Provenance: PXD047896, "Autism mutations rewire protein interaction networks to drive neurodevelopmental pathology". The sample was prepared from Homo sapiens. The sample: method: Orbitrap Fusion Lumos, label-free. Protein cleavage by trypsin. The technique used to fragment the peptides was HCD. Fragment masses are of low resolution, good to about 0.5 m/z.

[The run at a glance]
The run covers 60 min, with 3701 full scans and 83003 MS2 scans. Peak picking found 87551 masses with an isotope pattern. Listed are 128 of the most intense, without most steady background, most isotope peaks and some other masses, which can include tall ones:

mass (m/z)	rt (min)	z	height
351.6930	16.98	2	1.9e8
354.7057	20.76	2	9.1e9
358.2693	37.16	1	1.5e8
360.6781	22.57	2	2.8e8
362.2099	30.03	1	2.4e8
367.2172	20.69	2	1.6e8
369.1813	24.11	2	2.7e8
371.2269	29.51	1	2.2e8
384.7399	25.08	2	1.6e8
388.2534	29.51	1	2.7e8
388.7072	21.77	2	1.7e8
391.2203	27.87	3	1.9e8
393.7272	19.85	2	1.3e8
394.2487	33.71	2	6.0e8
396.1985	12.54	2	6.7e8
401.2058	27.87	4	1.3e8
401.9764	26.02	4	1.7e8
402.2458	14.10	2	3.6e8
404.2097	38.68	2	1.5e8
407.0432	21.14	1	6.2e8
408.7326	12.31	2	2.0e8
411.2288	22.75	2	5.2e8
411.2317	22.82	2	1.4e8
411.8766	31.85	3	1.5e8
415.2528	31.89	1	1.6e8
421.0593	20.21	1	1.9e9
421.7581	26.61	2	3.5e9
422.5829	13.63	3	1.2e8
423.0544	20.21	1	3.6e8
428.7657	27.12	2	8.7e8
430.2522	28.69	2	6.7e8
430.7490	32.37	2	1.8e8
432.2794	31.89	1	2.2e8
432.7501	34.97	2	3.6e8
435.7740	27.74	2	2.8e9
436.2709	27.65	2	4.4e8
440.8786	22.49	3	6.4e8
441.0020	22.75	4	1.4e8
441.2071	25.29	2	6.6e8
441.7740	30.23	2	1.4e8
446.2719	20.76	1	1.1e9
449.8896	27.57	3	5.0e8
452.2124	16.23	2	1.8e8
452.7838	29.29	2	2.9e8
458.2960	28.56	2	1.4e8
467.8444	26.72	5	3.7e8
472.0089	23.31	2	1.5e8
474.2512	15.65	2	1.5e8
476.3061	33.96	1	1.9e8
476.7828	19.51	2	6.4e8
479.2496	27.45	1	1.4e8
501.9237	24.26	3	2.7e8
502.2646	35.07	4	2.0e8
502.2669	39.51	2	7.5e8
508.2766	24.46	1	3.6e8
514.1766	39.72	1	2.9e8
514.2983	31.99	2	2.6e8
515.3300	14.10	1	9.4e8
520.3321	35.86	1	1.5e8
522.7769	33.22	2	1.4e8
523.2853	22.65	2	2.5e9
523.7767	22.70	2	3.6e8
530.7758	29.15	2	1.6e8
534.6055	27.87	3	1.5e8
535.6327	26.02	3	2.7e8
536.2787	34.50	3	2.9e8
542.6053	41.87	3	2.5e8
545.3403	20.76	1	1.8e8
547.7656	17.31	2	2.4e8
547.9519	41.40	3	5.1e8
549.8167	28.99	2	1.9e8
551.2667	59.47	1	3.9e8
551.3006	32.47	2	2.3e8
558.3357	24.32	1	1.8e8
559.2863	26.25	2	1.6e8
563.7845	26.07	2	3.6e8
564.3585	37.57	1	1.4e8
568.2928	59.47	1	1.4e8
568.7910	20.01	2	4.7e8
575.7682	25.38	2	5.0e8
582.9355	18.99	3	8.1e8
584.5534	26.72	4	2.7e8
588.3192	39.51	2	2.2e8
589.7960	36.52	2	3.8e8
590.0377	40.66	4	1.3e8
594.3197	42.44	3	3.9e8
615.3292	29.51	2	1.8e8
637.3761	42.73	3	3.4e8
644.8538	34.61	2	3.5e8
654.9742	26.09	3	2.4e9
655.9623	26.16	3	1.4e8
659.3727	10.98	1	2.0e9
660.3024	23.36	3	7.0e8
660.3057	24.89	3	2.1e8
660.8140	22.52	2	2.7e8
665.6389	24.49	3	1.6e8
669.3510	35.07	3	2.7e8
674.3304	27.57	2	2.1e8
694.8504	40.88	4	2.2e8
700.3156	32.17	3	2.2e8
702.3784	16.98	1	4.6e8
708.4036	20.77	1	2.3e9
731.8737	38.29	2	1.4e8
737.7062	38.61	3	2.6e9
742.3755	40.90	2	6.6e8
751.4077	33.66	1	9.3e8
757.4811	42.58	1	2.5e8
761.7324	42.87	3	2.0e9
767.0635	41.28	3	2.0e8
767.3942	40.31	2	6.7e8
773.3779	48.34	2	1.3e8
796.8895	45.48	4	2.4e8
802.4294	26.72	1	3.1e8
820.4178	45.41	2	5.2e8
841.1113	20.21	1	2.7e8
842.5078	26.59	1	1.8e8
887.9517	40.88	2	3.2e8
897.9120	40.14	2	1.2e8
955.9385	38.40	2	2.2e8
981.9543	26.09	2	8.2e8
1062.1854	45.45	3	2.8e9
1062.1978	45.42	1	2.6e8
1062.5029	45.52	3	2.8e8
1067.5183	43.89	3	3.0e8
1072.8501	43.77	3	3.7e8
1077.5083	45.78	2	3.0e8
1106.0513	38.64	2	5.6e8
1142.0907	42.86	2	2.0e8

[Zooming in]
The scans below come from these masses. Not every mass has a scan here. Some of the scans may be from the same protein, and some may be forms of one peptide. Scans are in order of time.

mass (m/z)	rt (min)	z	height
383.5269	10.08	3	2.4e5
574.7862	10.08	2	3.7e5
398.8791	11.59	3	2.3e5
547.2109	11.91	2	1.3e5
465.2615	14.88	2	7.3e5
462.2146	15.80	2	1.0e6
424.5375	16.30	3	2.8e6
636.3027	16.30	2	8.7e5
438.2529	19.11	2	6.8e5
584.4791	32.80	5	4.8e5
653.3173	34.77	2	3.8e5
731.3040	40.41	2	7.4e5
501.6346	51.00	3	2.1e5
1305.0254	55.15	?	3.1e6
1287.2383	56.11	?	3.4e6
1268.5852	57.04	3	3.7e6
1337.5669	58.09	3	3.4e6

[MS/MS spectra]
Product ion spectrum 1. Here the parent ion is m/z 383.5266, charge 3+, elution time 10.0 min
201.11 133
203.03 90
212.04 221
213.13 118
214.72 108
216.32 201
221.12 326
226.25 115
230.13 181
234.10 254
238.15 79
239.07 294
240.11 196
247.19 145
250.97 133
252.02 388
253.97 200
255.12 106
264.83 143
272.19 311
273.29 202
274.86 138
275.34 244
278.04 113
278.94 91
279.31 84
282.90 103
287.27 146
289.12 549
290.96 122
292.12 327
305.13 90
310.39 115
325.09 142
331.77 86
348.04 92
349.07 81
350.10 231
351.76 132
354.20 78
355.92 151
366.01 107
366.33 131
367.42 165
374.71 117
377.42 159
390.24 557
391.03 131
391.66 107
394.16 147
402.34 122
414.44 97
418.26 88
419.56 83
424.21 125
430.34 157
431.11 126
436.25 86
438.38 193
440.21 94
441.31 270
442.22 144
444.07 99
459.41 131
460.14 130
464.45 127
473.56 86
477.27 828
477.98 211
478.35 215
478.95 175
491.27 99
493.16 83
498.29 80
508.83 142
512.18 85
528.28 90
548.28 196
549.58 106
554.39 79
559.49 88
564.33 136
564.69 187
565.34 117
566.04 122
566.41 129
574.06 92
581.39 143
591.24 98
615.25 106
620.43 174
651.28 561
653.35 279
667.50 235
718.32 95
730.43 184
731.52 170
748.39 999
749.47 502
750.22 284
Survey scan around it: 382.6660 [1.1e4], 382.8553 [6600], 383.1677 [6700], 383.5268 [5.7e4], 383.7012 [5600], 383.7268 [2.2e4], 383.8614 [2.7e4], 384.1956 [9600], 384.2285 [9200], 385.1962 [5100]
Fragment assignments:
- y2+, 289.12
- y3+, 390.24
- y4+, 477.27
- y5+, 564.33
- y5++, 282.90
- y6+, 651.28
- y7+, 748.39
- y7++, 374.71
- b5+, 498.29
- y2-NH3+, 272.19
- y7+ iso1, 749.47
Interpretation: NASKPSSSTNR
P(correct): 99%
Protein: Ubiquitin carboxyl-terminal hydrolase 54 (USP54, Q70EL1)

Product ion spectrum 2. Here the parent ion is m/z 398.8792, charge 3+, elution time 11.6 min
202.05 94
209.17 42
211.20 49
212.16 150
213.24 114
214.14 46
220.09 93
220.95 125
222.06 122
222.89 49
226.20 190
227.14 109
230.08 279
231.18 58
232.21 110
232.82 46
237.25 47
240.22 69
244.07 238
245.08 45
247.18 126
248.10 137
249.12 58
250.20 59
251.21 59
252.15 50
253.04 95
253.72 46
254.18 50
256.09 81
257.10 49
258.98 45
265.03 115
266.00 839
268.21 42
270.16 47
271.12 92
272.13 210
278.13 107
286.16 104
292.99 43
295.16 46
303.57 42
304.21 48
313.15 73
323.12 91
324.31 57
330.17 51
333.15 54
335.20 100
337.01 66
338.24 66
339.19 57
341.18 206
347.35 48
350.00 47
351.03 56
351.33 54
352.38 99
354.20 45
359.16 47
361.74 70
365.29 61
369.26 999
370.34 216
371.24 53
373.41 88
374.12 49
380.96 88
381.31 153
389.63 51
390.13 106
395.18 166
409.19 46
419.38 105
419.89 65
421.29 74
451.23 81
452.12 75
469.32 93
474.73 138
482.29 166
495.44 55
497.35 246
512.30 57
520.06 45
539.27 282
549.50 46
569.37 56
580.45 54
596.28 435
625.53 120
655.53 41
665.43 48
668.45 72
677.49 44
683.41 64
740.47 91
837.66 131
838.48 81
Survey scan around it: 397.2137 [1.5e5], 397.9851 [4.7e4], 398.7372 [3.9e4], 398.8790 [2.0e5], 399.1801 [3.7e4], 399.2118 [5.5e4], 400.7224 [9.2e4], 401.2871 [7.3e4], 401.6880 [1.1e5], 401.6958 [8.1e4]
Fragment assignments:
- y2+, 272.13
- y3+, 369.26
- y4+, 497.35
- y5+, 625.53
- y6+, 740.47
- y7+, 837.66
- y7++, 419.38
- y10++, 569.37
- b3+, 230.08
- a3+, 202.05
- y3+ iso1, 370.34
- y7+ iso1, 838.48
Interpretation: GGDQPDKKPPR
P(correct): 99%
Protein: Ubiquitin carboxyl-terminal hydrolase 54 (USP54, Q70EL1)

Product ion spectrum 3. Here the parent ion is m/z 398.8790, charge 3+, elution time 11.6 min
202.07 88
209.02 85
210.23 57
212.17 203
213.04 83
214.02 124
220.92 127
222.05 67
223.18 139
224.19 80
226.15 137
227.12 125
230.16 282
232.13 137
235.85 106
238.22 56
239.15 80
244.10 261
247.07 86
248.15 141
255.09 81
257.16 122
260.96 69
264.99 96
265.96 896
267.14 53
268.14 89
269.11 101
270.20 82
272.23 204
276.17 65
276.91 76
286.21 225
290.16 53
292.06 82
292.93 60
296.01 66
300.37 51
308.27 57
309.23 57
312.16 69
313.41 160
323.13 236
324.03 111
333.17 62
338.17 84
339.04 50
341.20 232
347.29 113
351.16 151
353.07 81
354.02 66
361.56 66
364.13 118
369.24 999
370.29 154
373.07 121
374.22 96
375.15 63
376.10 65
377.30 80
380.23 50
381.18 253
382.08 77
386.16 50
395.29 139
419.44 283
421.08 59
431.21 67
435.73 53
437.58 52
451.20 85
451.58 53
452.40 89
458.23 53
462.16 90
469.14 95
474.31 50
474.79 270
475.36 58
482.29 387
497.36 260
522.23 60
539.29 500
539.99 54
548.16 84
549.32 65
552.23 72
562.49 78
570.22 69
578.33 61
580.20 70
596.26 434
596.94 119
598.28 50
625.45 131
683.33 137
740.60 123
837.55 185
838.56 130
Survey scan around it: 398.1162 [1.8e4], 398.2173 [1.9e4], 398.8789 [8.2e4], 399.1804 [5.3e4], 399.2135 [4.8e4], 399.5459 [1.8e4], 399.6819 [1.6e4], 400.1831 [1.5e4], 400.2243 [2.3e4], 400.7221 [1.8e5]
Same precursor as scan 2 and at about the same time. Recurring here: scan 2's b3+, y2+, y3+, y4+, y5+, y7+ and y7++.
Fragment assignments:
- y2+, 272.23
- y3+, 369.24
- y4+, 497.36
- y5+, 625.45
- y5++, 313.41
- y7+, 837.55
- y7++, 419.44
- b3+, 230.16
- b6+, 570.22
- b6-H2O+, 552.23
- y3+ iso1, 370.29
Interpretation: GGDQPDKKPPR
P(correct): 99%
Protein: Ubiquitin carboxyl-terminal hydrolase 54 (USP54, Q70EL1)

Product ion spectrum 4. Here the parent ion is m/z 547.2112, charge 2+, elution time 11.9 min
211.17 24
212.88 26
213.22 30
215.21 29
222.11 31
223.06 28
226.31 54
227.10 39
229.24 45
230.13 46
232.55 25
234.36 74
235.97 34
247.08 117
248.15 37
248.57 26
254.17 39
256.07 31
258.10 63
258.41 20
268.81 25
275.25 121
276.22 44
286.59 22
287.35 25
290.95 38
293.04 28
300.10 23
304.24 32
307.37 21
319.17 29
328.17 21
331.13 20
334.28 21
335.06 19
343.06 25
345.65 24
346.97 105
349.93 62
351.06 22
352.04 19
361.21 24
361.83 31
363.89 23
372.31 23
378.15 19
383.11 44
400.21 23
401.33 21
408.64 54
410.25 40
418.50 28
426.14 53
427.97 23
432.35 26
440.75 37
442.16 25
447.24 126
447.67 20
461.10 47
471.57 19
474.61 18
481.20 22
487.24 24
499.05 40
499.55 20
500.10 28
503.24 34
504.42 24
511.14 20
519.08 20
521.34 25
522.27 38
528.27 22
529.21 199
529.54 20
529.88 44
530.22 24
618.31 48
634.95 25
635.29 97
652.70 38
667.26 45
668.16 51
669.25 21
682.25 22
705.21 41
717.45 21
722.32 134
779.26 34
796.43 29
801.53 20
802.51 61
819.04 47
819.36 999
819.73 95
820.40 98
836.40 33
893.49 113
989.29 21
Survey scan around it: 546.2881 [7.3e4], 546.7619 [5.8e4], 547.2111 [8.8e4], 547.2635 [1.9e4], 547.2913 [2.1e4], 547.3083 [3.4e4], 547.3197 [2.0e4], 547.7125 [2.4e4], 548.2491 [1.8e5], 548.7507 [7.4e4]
Fragment assignments:
- y2+, 304.24
- y3+, 361.21
- y4+, 521.34
- y5+, 635.29
- y6+, 722.32
- y7+, 819.36
- b2+, 275.25
- b3+, 372.31
- y4-H2O+, 503.24
- b2-NH3+, 258.10
- b4-NH3+, 442.16
- a2+, 247.08
Interpretation: NC[+57.0215]PSNC[+57.0215]GER
P(correct): 99%
Protein: Ubiquitin carboxyl-terminal hydrolase 54 (USP54, Q70EL1)

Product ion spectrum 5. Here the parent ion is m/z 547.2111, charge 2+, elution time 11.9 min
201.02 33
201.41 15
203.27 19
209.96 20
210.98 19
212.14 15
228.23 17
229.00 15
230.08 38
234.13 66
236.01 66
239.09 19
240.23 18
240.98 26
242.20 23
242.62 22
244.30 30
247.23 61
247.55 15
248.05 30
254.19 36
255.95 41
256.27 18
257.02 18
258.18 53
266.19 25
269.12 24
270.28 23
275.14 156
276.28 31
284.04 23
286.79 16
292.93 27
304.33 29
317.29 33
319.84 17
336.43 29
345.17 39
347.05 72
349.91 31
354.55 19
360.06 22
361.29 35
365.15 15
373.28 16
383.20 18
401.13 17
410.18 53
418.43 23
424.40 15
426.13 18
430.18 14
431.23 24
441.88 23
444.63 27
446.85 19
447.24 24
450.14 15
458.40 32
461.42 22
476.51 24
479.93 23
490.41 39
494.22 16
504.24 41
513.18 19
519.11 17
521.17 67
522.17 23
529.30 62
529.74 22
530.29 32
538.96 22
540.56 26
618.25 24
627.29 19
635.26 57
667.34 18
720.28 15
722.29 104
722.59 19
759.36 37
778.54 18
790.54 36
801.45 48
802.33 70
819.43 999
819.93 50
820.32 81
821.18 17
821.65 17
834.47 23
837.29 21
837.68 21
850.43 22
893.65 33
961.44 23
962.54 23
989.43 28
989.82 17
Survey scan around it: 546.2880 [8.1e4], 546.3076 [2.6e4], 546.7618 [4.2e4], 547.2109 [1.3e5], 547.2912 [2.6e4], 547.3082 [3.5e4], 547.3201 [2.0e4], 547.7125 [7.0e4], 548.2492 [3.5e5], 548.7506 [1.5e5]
The same precursor as scan 4 and at about the same time. The peaks in common include that scan's b2+, y2+, y3+, y5+, y6+ and y7+.
Fragment assignments:
- y2+, 304.33
- y3+, 361.29
- y5+, 635.26
- y6+, 722.29
- y7+, 819.43
- b2+, 275.14
- y4-NH3+, 504.24
- y5-NH3+, 618.25
- y7-H2O+, 801.45
- y7-NH3+, 802.33
- y8-H2O+, 961.44
- b2-NH3+, 258.18
- a2+, 247.23
Interpretation: NC[+57.0215]PSNC[+57.0215]GER
P(correct): 99%
Protein: Ubiquitin carboxyl-terminal hydrolase 54 (USP54, Q70EL1)

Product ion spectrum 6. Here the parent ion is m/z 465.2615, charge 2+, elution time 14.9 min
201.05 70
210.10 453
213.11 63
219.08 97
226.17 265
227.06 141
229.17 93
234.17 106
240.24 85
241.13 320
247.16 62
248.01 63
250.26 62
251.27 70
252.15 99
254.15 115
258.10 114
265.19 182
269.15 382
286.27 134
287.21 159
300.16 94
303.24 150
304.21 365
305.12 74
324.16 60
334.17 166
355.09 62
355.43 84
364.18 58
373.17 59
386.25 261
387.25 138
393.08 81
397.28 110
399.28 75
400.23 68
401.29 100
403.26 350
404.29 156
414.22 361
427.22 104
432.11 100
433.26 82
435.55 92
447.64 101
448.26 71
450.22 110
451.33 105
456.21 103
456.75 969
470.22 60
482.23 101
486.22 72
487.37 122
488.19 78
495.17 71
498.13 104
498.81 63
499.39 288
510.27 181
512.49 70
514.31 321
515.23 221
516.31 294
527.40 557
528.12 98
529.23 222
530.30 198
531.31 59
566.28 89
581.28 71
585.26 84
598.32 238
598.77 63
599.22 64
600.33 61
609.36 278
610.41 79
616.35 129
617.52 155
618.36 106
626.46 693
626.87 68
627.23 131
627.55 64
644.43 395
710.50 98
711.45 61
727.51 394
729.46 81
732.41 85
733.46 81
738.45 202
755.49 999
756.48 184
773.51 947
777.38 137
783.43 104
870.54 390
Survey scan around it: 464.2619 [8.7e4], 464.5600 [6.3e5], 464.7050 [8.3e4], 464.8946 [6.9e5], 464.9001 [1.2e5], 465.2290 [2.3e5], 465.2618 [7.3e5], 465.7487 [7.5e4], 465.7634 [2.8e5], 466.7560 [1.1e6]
Fragment assignments:
- y2+, 304.21
- y3+, 403.26
- y4+, 516.31
- y5+, 644.43
- y6+, 773.51
- b2+, 286.27
- b3+, 414.22
- b4+, 527.40
- b5+, 626.46
- b6+, 755.49
- y2-NH3+, 287.21
- b2-NH3+, 269.15
- b3-NH3+, 397.28
- b4-NH3+, 510.27
- b5-NH3+, 609.36
- b6-NH3+, 738.45
- a3+ or y3-NH3+, 386.25
- y4-NH3+ or a4+, 499.39
- b5-NH3+ iso1, 610.41
Interpretation: REQLVER
P(correct): 99%
Protein: DISP complex protein LRCH3 (LRCH3, Q96II8)

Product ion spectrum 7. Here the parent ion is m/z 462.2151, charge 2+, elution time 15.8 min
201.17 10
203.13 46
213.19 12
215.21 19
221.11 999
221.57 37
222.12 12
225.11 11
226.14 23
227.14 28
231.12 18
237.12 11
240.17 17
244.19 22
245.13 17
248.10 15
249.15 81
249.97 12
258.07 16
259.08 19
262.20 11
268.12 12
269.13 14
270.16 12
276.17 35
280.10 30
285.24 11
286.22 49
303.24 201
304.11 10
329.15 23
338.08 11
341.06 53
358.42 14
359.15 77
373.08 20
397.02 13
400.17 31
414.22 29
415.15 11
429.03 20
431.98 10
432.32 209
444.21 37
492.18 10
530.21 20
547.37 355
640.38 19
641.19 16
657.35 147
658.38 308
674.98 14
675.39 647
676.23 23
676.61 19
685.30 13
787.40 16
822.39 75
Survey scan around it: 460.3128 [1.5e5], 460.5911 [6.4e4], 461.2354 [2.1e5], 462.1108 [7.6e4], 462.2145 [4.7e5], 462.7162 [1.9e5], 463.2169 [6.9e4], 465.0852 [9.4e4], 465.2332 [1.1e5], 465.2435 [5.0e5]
Fragment assignments:
- y2+, 303.24
- y3+, 432.32
- y4+, 547.37
- y5+, 675.39
- y6+, 822.39
- b2+, 249.15
- y2-NH3+, 286.22
- y3-H2O+, 414.22
- y5-H2O+, 657.35
- y5-NH3+, 658.38
- b3-H2O+, 359.15
- a2+, 221.11
- y3-H2O+ iso1, 415.15
- y5+ iso1, 676.23
Interpretation: TFQDEQR
P(correct): 98%
Protein: Ubiquitin carboxyl-terminal hydrolase 54 (USP54, Q70EL1)

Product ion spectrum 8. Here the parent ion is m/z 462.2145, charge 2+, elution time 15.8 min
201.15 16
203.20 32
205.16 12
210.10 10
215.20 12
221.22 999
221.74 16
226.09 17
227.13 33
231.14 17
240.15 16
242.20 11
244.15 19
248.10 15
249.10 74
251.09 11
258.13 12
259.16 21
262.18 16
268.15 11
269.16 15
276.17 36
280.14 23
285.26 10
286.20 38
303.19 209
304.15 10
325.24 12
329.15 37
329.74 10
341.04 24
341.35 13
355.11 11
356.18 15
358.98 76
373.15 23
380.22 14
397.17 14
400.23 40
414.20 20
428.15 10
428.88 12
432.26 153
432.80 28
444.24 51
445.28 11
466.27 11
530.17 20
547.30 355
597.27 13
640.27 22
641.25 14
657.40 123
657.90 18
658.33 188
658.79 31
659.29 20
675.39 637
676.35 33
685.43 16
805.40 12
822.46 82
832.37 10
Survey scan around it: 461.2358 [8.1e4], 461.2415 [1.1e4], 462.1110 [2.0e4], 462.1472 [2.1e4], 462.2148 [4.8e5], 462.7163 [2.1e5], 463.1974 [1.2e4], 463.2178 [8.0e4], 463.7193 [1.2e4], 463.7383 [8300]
Same precursor as scan 7 and at about the same time. The peaks in common include that scan's b2+, y2+, y3+, y4+, y5+ and y6+.
Fragment assignments:
- y2+, 303.19
- y3+, 432.26
- y4+, 547.30
- y5+, 675.39
- y6+, 822.46
- b2+, 249.10
- y2-NH3+, 286.20
- y4-NH3+, 530.17
- y5-H2O+, 657.40
- y5-NH3+, 658.33
- y5-H2O++, 329.15
- a2+, 221.22
- y5+ iso1, 676.35
Interpretation: TFQDEQR
P(correct): 98%
Protein: Ubiquitin carboxyl-terminal hydrolase 54 (USP54, Q70EL1)

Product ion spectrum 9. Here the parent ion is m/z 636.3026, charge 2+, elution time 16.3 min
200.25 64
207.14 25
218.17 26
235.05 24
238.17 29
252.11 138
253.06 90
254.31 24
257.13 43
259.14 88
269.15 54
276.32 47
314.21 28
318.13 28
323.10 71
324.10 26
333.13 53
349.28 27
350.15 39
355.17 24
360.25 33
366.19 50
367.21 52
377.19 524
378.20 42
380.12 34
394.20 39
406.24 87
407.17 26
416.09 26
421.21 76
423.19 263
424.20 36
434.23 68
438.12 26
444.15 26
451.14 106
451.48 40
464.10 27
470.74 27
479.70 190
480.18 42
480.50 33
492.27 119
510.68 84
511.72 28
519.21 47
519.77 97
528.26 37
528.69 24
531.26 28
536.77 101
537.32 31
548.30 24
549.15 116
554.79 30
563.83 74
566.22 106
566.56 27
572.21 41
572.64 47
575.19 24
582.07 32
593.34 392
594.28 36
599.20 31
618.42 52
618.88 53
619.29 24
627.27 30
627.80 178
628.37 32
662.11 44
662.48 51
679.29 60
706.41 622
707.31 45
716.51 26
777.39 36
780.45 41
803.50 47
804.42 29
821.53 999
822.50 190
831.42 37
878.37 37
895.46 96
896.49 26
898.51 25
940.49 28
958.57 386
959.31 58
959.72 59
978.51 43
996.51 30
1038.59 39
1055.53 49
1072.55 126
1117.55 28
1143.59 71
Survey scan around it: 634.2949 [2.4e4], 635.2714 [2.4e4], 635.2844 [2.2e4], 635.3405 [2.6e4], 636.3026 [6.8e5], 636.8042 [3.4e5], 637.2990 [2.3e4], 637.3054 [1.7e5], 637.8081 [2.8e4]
Fragment assignments:
- y2+, 276.32
- y3+, 377.19
- y4+, 492.27
- y5+, 593.34
- y6+, 706.41
- y7+, 821.53
- y8+, 958.57
- y8++, 479.70
- y9+, 1072.55
- y9++, 536.77
- y10+, 1143.59
- b4+, 314.21
- b5+, 451.14
- b6+, 566.22
- b7+, 679.29
- b8+, 780.45
- b9+, 895.46
- b10+, 996.51
- y2-NH3+, 259.14
- y3-NH3+, 360.25
- y7-H2O+, 803.50
- y8-H2O+, 940.49
- y9-NH3+, 1055.53
- b5-NH3+, 434.23
- b6-H2O+, 548.30
- b9-NH3+, 878.37
- b10-H2O+, 978.51
- a5+, 423.19
- b6-NH3+ or b11++, 549.15
- y3+ iso1, 378.20
- y5+ iso1, 594.28
- y6+ iso1, 707.31
- y7+ iso1, 822.50
- b9+ iso1, 896.49
Interpretation: GAANHDLTDTTR
P(correct): 99%
Protein: DISP complex protein LRCH3 (LRCH3, Q96II8)

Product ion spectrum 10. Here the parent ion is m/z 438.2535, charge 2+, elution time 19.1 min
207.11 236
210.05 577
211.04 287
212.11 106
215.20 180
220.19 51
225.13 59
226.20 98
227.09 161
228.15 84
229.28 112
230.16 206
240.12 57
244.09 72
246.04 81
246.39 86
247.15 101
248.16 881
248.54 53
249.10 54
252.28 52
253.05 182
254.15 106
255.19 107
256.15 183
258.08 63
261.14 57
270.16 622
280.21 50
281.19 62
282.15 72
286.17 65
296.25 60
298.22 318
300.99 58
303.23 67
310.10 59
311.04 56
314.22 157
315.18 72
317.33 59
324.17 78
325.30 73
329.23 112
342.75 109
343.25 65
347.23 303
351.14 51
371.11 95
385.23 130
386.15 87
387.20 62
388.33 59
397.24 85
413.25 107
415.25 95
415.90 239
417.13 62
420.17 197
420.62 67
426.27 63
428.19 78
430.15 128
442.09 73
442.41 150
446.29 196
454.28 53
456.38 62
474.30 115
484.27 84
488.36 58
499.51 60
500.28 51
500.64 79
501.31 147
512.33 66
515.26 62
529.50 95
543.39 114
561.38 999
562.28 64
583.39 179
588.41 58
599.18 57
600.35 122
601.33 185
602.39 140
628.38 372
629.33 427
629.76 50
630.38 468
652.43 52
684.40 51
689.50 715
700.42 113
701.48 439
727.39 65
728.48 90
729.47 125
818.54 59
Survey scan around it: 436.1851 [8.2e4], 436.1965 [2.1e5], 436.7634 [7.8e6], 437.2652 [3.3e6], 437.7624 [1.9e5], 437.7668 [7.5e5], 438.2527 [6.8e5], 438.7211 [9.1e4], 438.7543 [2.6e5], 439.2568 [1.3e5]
Fragment assignments:
- y2+, 248.16
- y3+, 347.23
- y4+, 446.29
- y5+, 561.38
- y6+, 689.50
- b3+, 430.15
- b5+, 628.38
- b6+, 729.47
- y2-H2O+, 230.16
- y3-H2O+, 329.23
- b2-NH3+, 298.22
- b3-NH3+, 413.25
- b4-NH3+, 512.33
- y5+ iso1, 562.28
Interpretation: WKDVVTK
P(correct): 99%
Protein: Ubiquitin carboxyl-terminal hydrolase 54 (USP54, Q70EL1)

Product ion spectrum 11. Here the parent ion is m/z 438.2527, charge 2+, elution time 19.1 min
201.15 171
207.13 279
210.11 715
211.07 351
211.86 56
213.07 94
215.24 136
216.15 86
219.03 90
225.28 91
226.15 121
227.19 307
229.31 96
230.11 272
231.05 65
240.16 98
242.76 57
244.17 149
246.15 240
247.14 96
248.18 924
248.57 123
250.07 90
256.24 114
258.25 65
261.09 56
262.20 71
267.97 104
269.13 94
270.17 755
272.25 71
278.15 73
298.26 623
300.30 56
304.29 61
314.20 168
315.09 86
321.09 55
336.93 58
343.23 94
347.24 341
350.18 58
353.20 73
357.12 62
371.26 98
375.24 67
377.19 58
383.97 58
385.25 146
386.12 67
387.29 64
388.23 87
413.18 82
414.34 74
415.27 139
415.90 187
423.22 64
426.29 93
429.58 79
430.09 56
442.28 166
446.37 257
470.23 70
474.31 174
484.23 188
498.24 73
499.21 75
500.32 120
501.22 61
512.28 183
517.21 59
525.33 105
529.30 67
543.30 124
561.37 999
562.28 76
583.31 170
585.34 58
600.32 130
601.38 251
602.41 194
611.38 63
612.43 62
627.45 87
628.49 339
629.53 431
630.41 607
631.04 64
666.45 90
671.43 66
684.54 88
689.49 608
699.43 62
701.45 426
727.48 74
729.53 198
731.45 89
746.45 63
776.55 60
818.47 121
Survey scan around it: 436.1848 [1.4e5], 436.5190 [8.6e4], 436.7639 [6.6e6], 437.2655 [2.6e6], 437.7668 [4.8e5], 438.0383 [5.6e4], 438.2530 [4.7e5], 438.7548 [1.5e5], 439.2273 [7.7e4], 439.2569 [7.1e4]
The same precursor as scan 10 and at about the same time. Shared peaks include that scan's b5+, b6+, y2+, y3+, y4+, y5+ and y6+.
Fragment assignments:
- y2+, 248.18
- y3+, 347.24
- y4+, 446.37
- y5+, 561.37
- y6+, 689.49
- b4+, 529.30
- b5+, 628.49
- b6+, 729.53
- y6-H2O+, 671.43
- b2-NH3+, 298.26
- b3-NH3+, 413.18
- b4-NH3+, 512.28
- b5-NH3+, 611.38
- y5+ iso1, 562.28
Interpretation: WKDVVTK
P(correct): 98%
Protein: Ubiquitin carboxyl-terminal hydrolase 54 (USP54, Q70EL1)

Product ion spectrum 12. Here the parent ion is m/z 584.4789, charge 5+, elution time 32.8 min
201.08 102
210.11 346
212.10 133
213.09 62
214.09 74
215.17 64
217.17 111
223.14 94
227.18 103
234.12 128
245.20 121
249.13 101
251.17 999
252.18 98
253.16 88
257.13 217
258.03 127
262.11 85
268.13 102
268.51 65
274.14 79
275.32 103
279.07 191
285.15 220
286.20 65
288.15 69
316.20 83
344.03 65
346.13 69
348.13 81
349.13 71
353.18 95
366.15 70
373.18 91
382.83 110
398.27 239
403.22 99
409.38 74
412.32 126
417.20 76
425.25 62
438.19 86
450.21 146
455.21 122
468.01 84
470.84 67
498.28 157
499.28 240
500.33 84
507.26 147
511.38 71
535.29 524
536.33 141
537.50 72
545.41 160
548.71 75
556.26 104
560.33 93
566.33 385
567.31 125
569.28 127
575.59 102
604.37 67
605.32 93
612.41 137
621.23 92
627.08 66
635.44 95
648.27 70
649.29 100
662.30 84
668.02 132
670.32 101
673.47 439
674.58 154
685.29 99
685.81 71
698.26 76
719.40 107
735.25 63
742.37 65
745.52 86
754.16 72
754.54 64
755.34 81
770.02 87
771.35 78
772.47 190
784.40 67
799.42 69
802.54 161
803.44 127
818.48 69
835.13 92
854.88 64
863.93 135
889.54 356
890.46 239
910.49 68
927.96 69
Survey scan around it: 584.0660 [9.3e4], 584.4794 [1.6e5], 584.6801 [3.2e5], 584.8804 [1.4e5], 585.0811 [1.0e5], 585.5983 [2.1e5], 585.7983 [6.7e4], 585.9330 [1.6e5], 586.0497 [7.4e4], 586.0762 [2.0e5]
Fragment assignments:
- y2+, 275.32
- y3+, 412.32
- y4+, 499.28
- y5+, 612.41
- y6+, 772.47
- y13++, 799.42
- y14++, 863.93
- y15++, 927.96
- b2+, 251.17
- b3+, 398.27
- b4+, 535.29
- b4++, 268.13
- b6+, 719.40
- y6-NH3+, 755.34
- a2+, 223.14
- y4+ iso1, 500.33
- b4+ iso1, 536.33
Interpretation: IHFHIADETKEDIC[+57.0215]TAQHC[+57.0215]ISHQK
P(correct): 99%
Protein: Ubiquitin carboxyl-terminal hydrolase 54 (USP54, Q70EL1)

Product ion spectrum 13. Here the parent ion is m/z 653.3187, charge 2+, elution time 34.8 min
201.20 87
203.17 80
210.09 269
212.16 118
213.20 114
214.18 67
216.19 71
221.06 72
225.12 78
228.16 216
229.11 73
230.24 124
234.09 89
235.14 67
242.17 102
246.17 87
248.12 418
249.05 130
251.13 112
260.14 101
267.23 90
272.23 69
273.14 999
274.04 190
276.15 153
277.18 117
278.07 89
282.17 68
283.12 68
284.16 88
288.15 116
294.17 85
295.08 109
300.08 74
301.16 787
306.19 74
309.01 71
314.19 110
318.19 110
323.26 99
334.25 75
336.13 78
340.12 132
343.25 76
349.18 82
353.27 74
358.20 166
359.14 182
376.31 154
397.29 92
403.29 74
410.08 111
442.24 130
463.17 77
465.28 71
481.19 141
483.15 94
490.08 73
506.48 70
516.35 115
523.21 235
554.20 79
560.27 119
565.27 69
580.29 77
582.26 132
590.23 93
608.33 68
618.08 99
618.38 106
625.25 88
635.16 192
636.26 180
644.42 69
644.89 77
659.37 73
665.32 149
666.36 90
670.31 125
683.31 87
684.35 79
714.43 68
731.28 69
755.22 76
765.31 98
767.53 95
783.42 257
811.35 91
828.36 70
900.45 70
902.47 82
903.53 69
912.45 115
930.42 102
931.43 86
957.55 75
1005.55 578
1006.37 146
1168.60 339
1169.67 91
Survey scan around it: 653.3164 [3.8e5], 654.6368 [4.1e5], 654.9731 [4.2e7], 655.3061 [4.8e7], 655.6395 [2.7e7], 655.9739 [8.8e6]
Fragment assignments:
- y2+, 248.12
- y3+, 376.31
- y4+, 523.21
- y5+, 670.31
- y8+, 1005.55
- y9+, 1168.60
- b2+, 301.16
- b6+, 783.42
- b7+, 930.42
- y3-H2O+, 358.20
- y7-H2O+, 900.45
- b5-H2O+, 618.38
- b6-H2O+, 765.31
- b7-H2O+, 912.45
- a2+, 273.14
- a5+, 608.33
- a7+, 902.47
- precursor-H2O++, 644.42
- y8+ iso1, 1006.37
- y9+ iso1, 1169.67
Interpretation: HYSTFFFQTK
P(correct): 99%
Protein: Ubiquitin carboxyl-terminal hydrolase 54 (USP54, Q70EL1)

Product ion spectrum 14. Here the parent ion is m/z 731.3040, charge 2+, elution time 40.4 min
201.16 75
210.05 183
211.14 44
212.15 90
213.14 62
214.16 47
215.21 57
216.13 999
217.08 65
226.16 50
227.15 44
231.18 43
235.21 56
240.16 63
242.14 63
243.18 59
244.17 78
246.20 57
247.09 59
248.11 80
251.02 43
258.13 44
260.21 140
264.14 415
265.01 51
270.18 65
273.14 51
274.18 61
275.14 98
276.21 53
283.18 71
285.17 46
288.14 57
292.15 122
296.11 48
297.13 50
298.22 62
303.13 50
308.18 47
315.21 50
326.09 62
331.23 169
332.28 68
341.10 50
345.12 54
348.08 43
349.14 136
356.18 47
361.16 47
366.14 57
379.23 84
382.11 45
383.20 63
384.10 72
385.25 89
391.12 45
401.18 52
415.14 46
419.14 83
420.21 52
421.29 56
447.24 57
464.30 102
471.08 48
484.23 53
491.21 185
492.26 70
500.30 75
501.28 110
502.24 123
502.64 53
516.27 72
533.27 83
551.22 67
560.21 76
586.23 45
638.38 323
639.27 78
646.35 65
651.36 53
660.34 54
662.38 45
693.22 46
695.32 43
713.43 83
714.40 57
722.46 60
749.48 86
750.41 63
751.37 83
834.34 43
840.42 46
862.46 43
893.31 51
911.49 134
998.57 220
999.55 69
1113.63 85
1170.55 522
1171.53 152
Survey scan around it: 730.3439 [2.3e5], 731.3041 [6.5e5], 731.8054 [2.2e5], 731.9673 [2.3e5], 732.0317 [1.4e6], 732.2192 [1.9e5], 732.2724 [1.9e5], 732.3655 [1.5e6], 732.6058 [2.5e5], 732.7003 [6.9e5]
Fragment assignments:
- y2+, 260.21
- y3+, 331.23
- y4+, 491.21
- y5+, 638.38
- y6+, 751.37
- y7+, 911.49
- y8+, 998.57
- y9+, 1113.63
- y10+, 1170.55
- b2+, 292.15
- b3+, 349.14
- b4+, 464.30
- b5+, 551.22
- b2-H2O+, 274.18
- b2-NH3+, 275.14
- b5-H2O+, 533.27
- b6-H2O+, 693.22
- a2+, 264.14
- y4+ iso1, 492.26
- y5+ iso1, 639.27
- y8+ iso1, 999.55
- y10+ iso1, 1171.53
Interpretation: C[+57.0215]MGDSC[+57.0215]IFC[+57.0215]ALK
P(correct): 99%
Protein: Ubiquitin carboxyl-terminal hydrolase 54 (USP54, Q70EL1)

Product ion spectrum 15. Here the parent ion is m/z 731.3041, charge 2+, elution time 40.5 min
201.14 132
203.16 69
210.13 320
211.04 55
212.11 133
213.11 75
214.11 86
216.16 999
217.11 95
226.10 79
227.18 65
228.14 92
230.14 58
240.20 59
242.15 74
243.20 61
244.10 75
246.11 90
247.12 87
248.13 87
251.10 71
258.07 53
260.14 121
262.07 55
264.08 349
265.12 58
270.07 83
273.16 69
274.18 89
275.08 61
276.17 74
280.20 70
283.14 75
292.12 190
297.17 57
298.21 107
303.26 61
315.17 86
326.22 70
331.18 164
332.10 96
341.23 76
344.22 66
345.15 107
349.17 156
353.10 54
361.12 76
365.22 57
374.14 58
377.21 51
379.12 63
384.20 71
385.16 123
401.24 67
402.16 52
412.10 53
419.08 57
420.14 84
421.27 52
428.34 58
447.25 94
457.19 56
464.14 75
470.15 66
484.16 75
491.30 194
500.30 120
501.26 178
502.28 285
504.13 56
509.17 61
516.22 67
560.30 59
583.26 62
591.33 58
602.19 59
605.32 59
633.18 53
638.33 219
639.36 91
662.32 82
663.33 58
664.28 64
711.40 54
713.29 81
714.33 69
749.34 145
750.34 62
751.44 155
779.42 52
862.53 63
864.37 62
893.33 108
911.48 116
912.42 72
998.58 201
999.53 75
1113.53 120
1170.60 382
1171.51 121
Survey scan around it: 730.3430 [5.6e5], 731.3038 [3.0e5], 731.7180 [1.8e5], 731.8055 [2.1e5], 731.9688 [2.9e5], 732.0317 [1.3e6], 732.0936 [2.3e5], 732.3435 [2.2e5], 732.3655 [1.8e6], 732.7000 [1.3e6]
Same precursor as scan 14 and at about the same time. The peaks in common include scan 14's y2+, y4+, y5+, y6+, y7+, y8+, y9+ and y10+.
Fragment assignments:
- y2+, 260.14
- y4+, 491.30
- y5+, 638.33
- y6+, 751.44
- y7+, 911.48
- y8+, 998.58
- y9+, 1113.53
- y10+, 1170.60
- b2+, 292.12
- b3+, 349.17
- b4+, 464.14
- b2-H2O+, 274.18
- a2+, 264.08
- y3+ or b3-H2O+, 331.18
- y5+ iso1, 639.36
- y7+ iso1, 912.42
- y8+ iso1, 999.53
- y10+ iso1, 1171.51
Interpretation: C[+57.0215]MGDSC[+57.0215]IFC[+57.0215]ALK
P(correct): 99%
Protein: Ubiquitin carboxyl-terminal hydrolase 54 (USP54, Q70EL1)

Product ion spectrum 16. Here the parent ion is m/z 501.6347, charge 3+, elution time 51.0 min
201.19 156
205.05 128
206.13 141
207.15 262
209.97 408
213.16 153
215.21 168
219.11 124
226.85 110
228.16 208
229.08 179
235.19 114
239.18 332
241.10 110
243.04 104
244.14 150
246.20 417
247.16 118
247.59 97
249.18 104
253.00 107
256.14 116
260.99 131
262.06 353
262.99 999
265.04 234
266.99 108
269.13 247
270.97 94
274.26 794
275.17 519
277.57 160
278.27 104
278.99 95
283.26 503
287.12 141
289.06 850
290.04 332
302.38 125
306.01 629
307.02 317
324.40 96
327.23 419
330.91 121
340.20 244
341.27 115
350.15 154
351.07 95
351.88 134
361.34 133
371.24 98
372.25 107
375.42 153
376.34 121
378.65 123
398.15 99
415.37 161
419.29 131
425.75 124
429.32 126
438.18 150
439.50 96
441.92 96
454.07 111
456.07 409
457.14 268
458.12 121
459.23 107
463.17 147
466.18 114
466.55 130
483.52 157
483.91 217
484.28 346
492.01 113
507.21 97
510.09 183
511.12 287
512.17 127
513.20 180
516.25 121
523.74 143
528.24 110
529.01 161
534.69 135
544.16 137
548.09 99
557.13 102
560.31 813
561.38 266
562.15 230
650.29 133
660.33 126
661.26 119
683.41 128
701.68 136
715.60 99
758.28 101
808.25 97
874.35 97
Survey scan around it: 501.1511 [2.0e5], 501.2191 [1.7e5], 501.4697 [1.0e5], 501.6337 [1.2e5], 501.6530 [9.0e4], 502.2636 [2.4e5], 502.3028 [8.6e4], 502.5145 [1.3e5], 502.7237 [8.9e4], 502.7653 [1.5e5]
Fragment assignments: none made
Interpretation: not identified

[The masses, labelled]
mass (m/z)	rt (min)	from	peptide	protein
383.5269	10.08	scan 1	NASKPSSSTNR	USP54
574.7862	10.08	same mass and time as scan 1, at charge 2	NASKPSSSTNR	USP54
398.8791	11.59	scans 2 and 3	GGDQPDKKPPR	USP54
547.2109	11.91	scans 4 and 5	NC[+57.0215]PSNC[+57.0215]GER	USP54
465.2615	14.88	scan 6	REQLVER	LRCH3
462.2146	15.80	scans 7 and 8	TFQDEQR	USP54
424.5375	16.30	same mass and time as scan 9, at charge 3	GAANHDLTDTTR	LRCH3
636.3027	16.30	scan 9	GAANHDLTDTTR	LRCH3
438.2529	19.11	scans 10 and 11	WKDVVTK	USP54
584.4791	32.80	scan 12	IHFHIADETKEDIC[+57.0215]TAQHC[+57.0215]ISHQK	USP54
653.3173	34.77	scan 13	HYSTFFFQTK	USP54
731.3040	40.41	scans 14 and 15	C[+57.0215]MGDSC[+57.0215]IFC[+57.0215]ALK	USP54
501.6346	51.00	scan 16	unknown	-
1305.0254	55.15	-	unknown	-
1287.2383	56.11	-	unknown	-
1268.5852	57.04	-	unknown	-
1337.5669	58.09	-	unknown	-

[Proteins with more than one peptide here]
- Scans 1, 2, 3, 4, 5, 7, 8, 10, 11, 12, 13, 14 and 15: 8 peptides of Ubiquitin carboxyl-terminal hydrolase 54 (USP54, Q70EL1). These scans cover residues 69-80, 106-112, 132-155, 224-232, 302-311, 330-336, 494-504 and 536-546 of its 1684 residues.
- Scans 6 and 9: 2 peptides of DISP complex protein LRCH3 (LRCH3, Q96II8). These scans cover residues 75-86 and 472-478 of its 777 residues.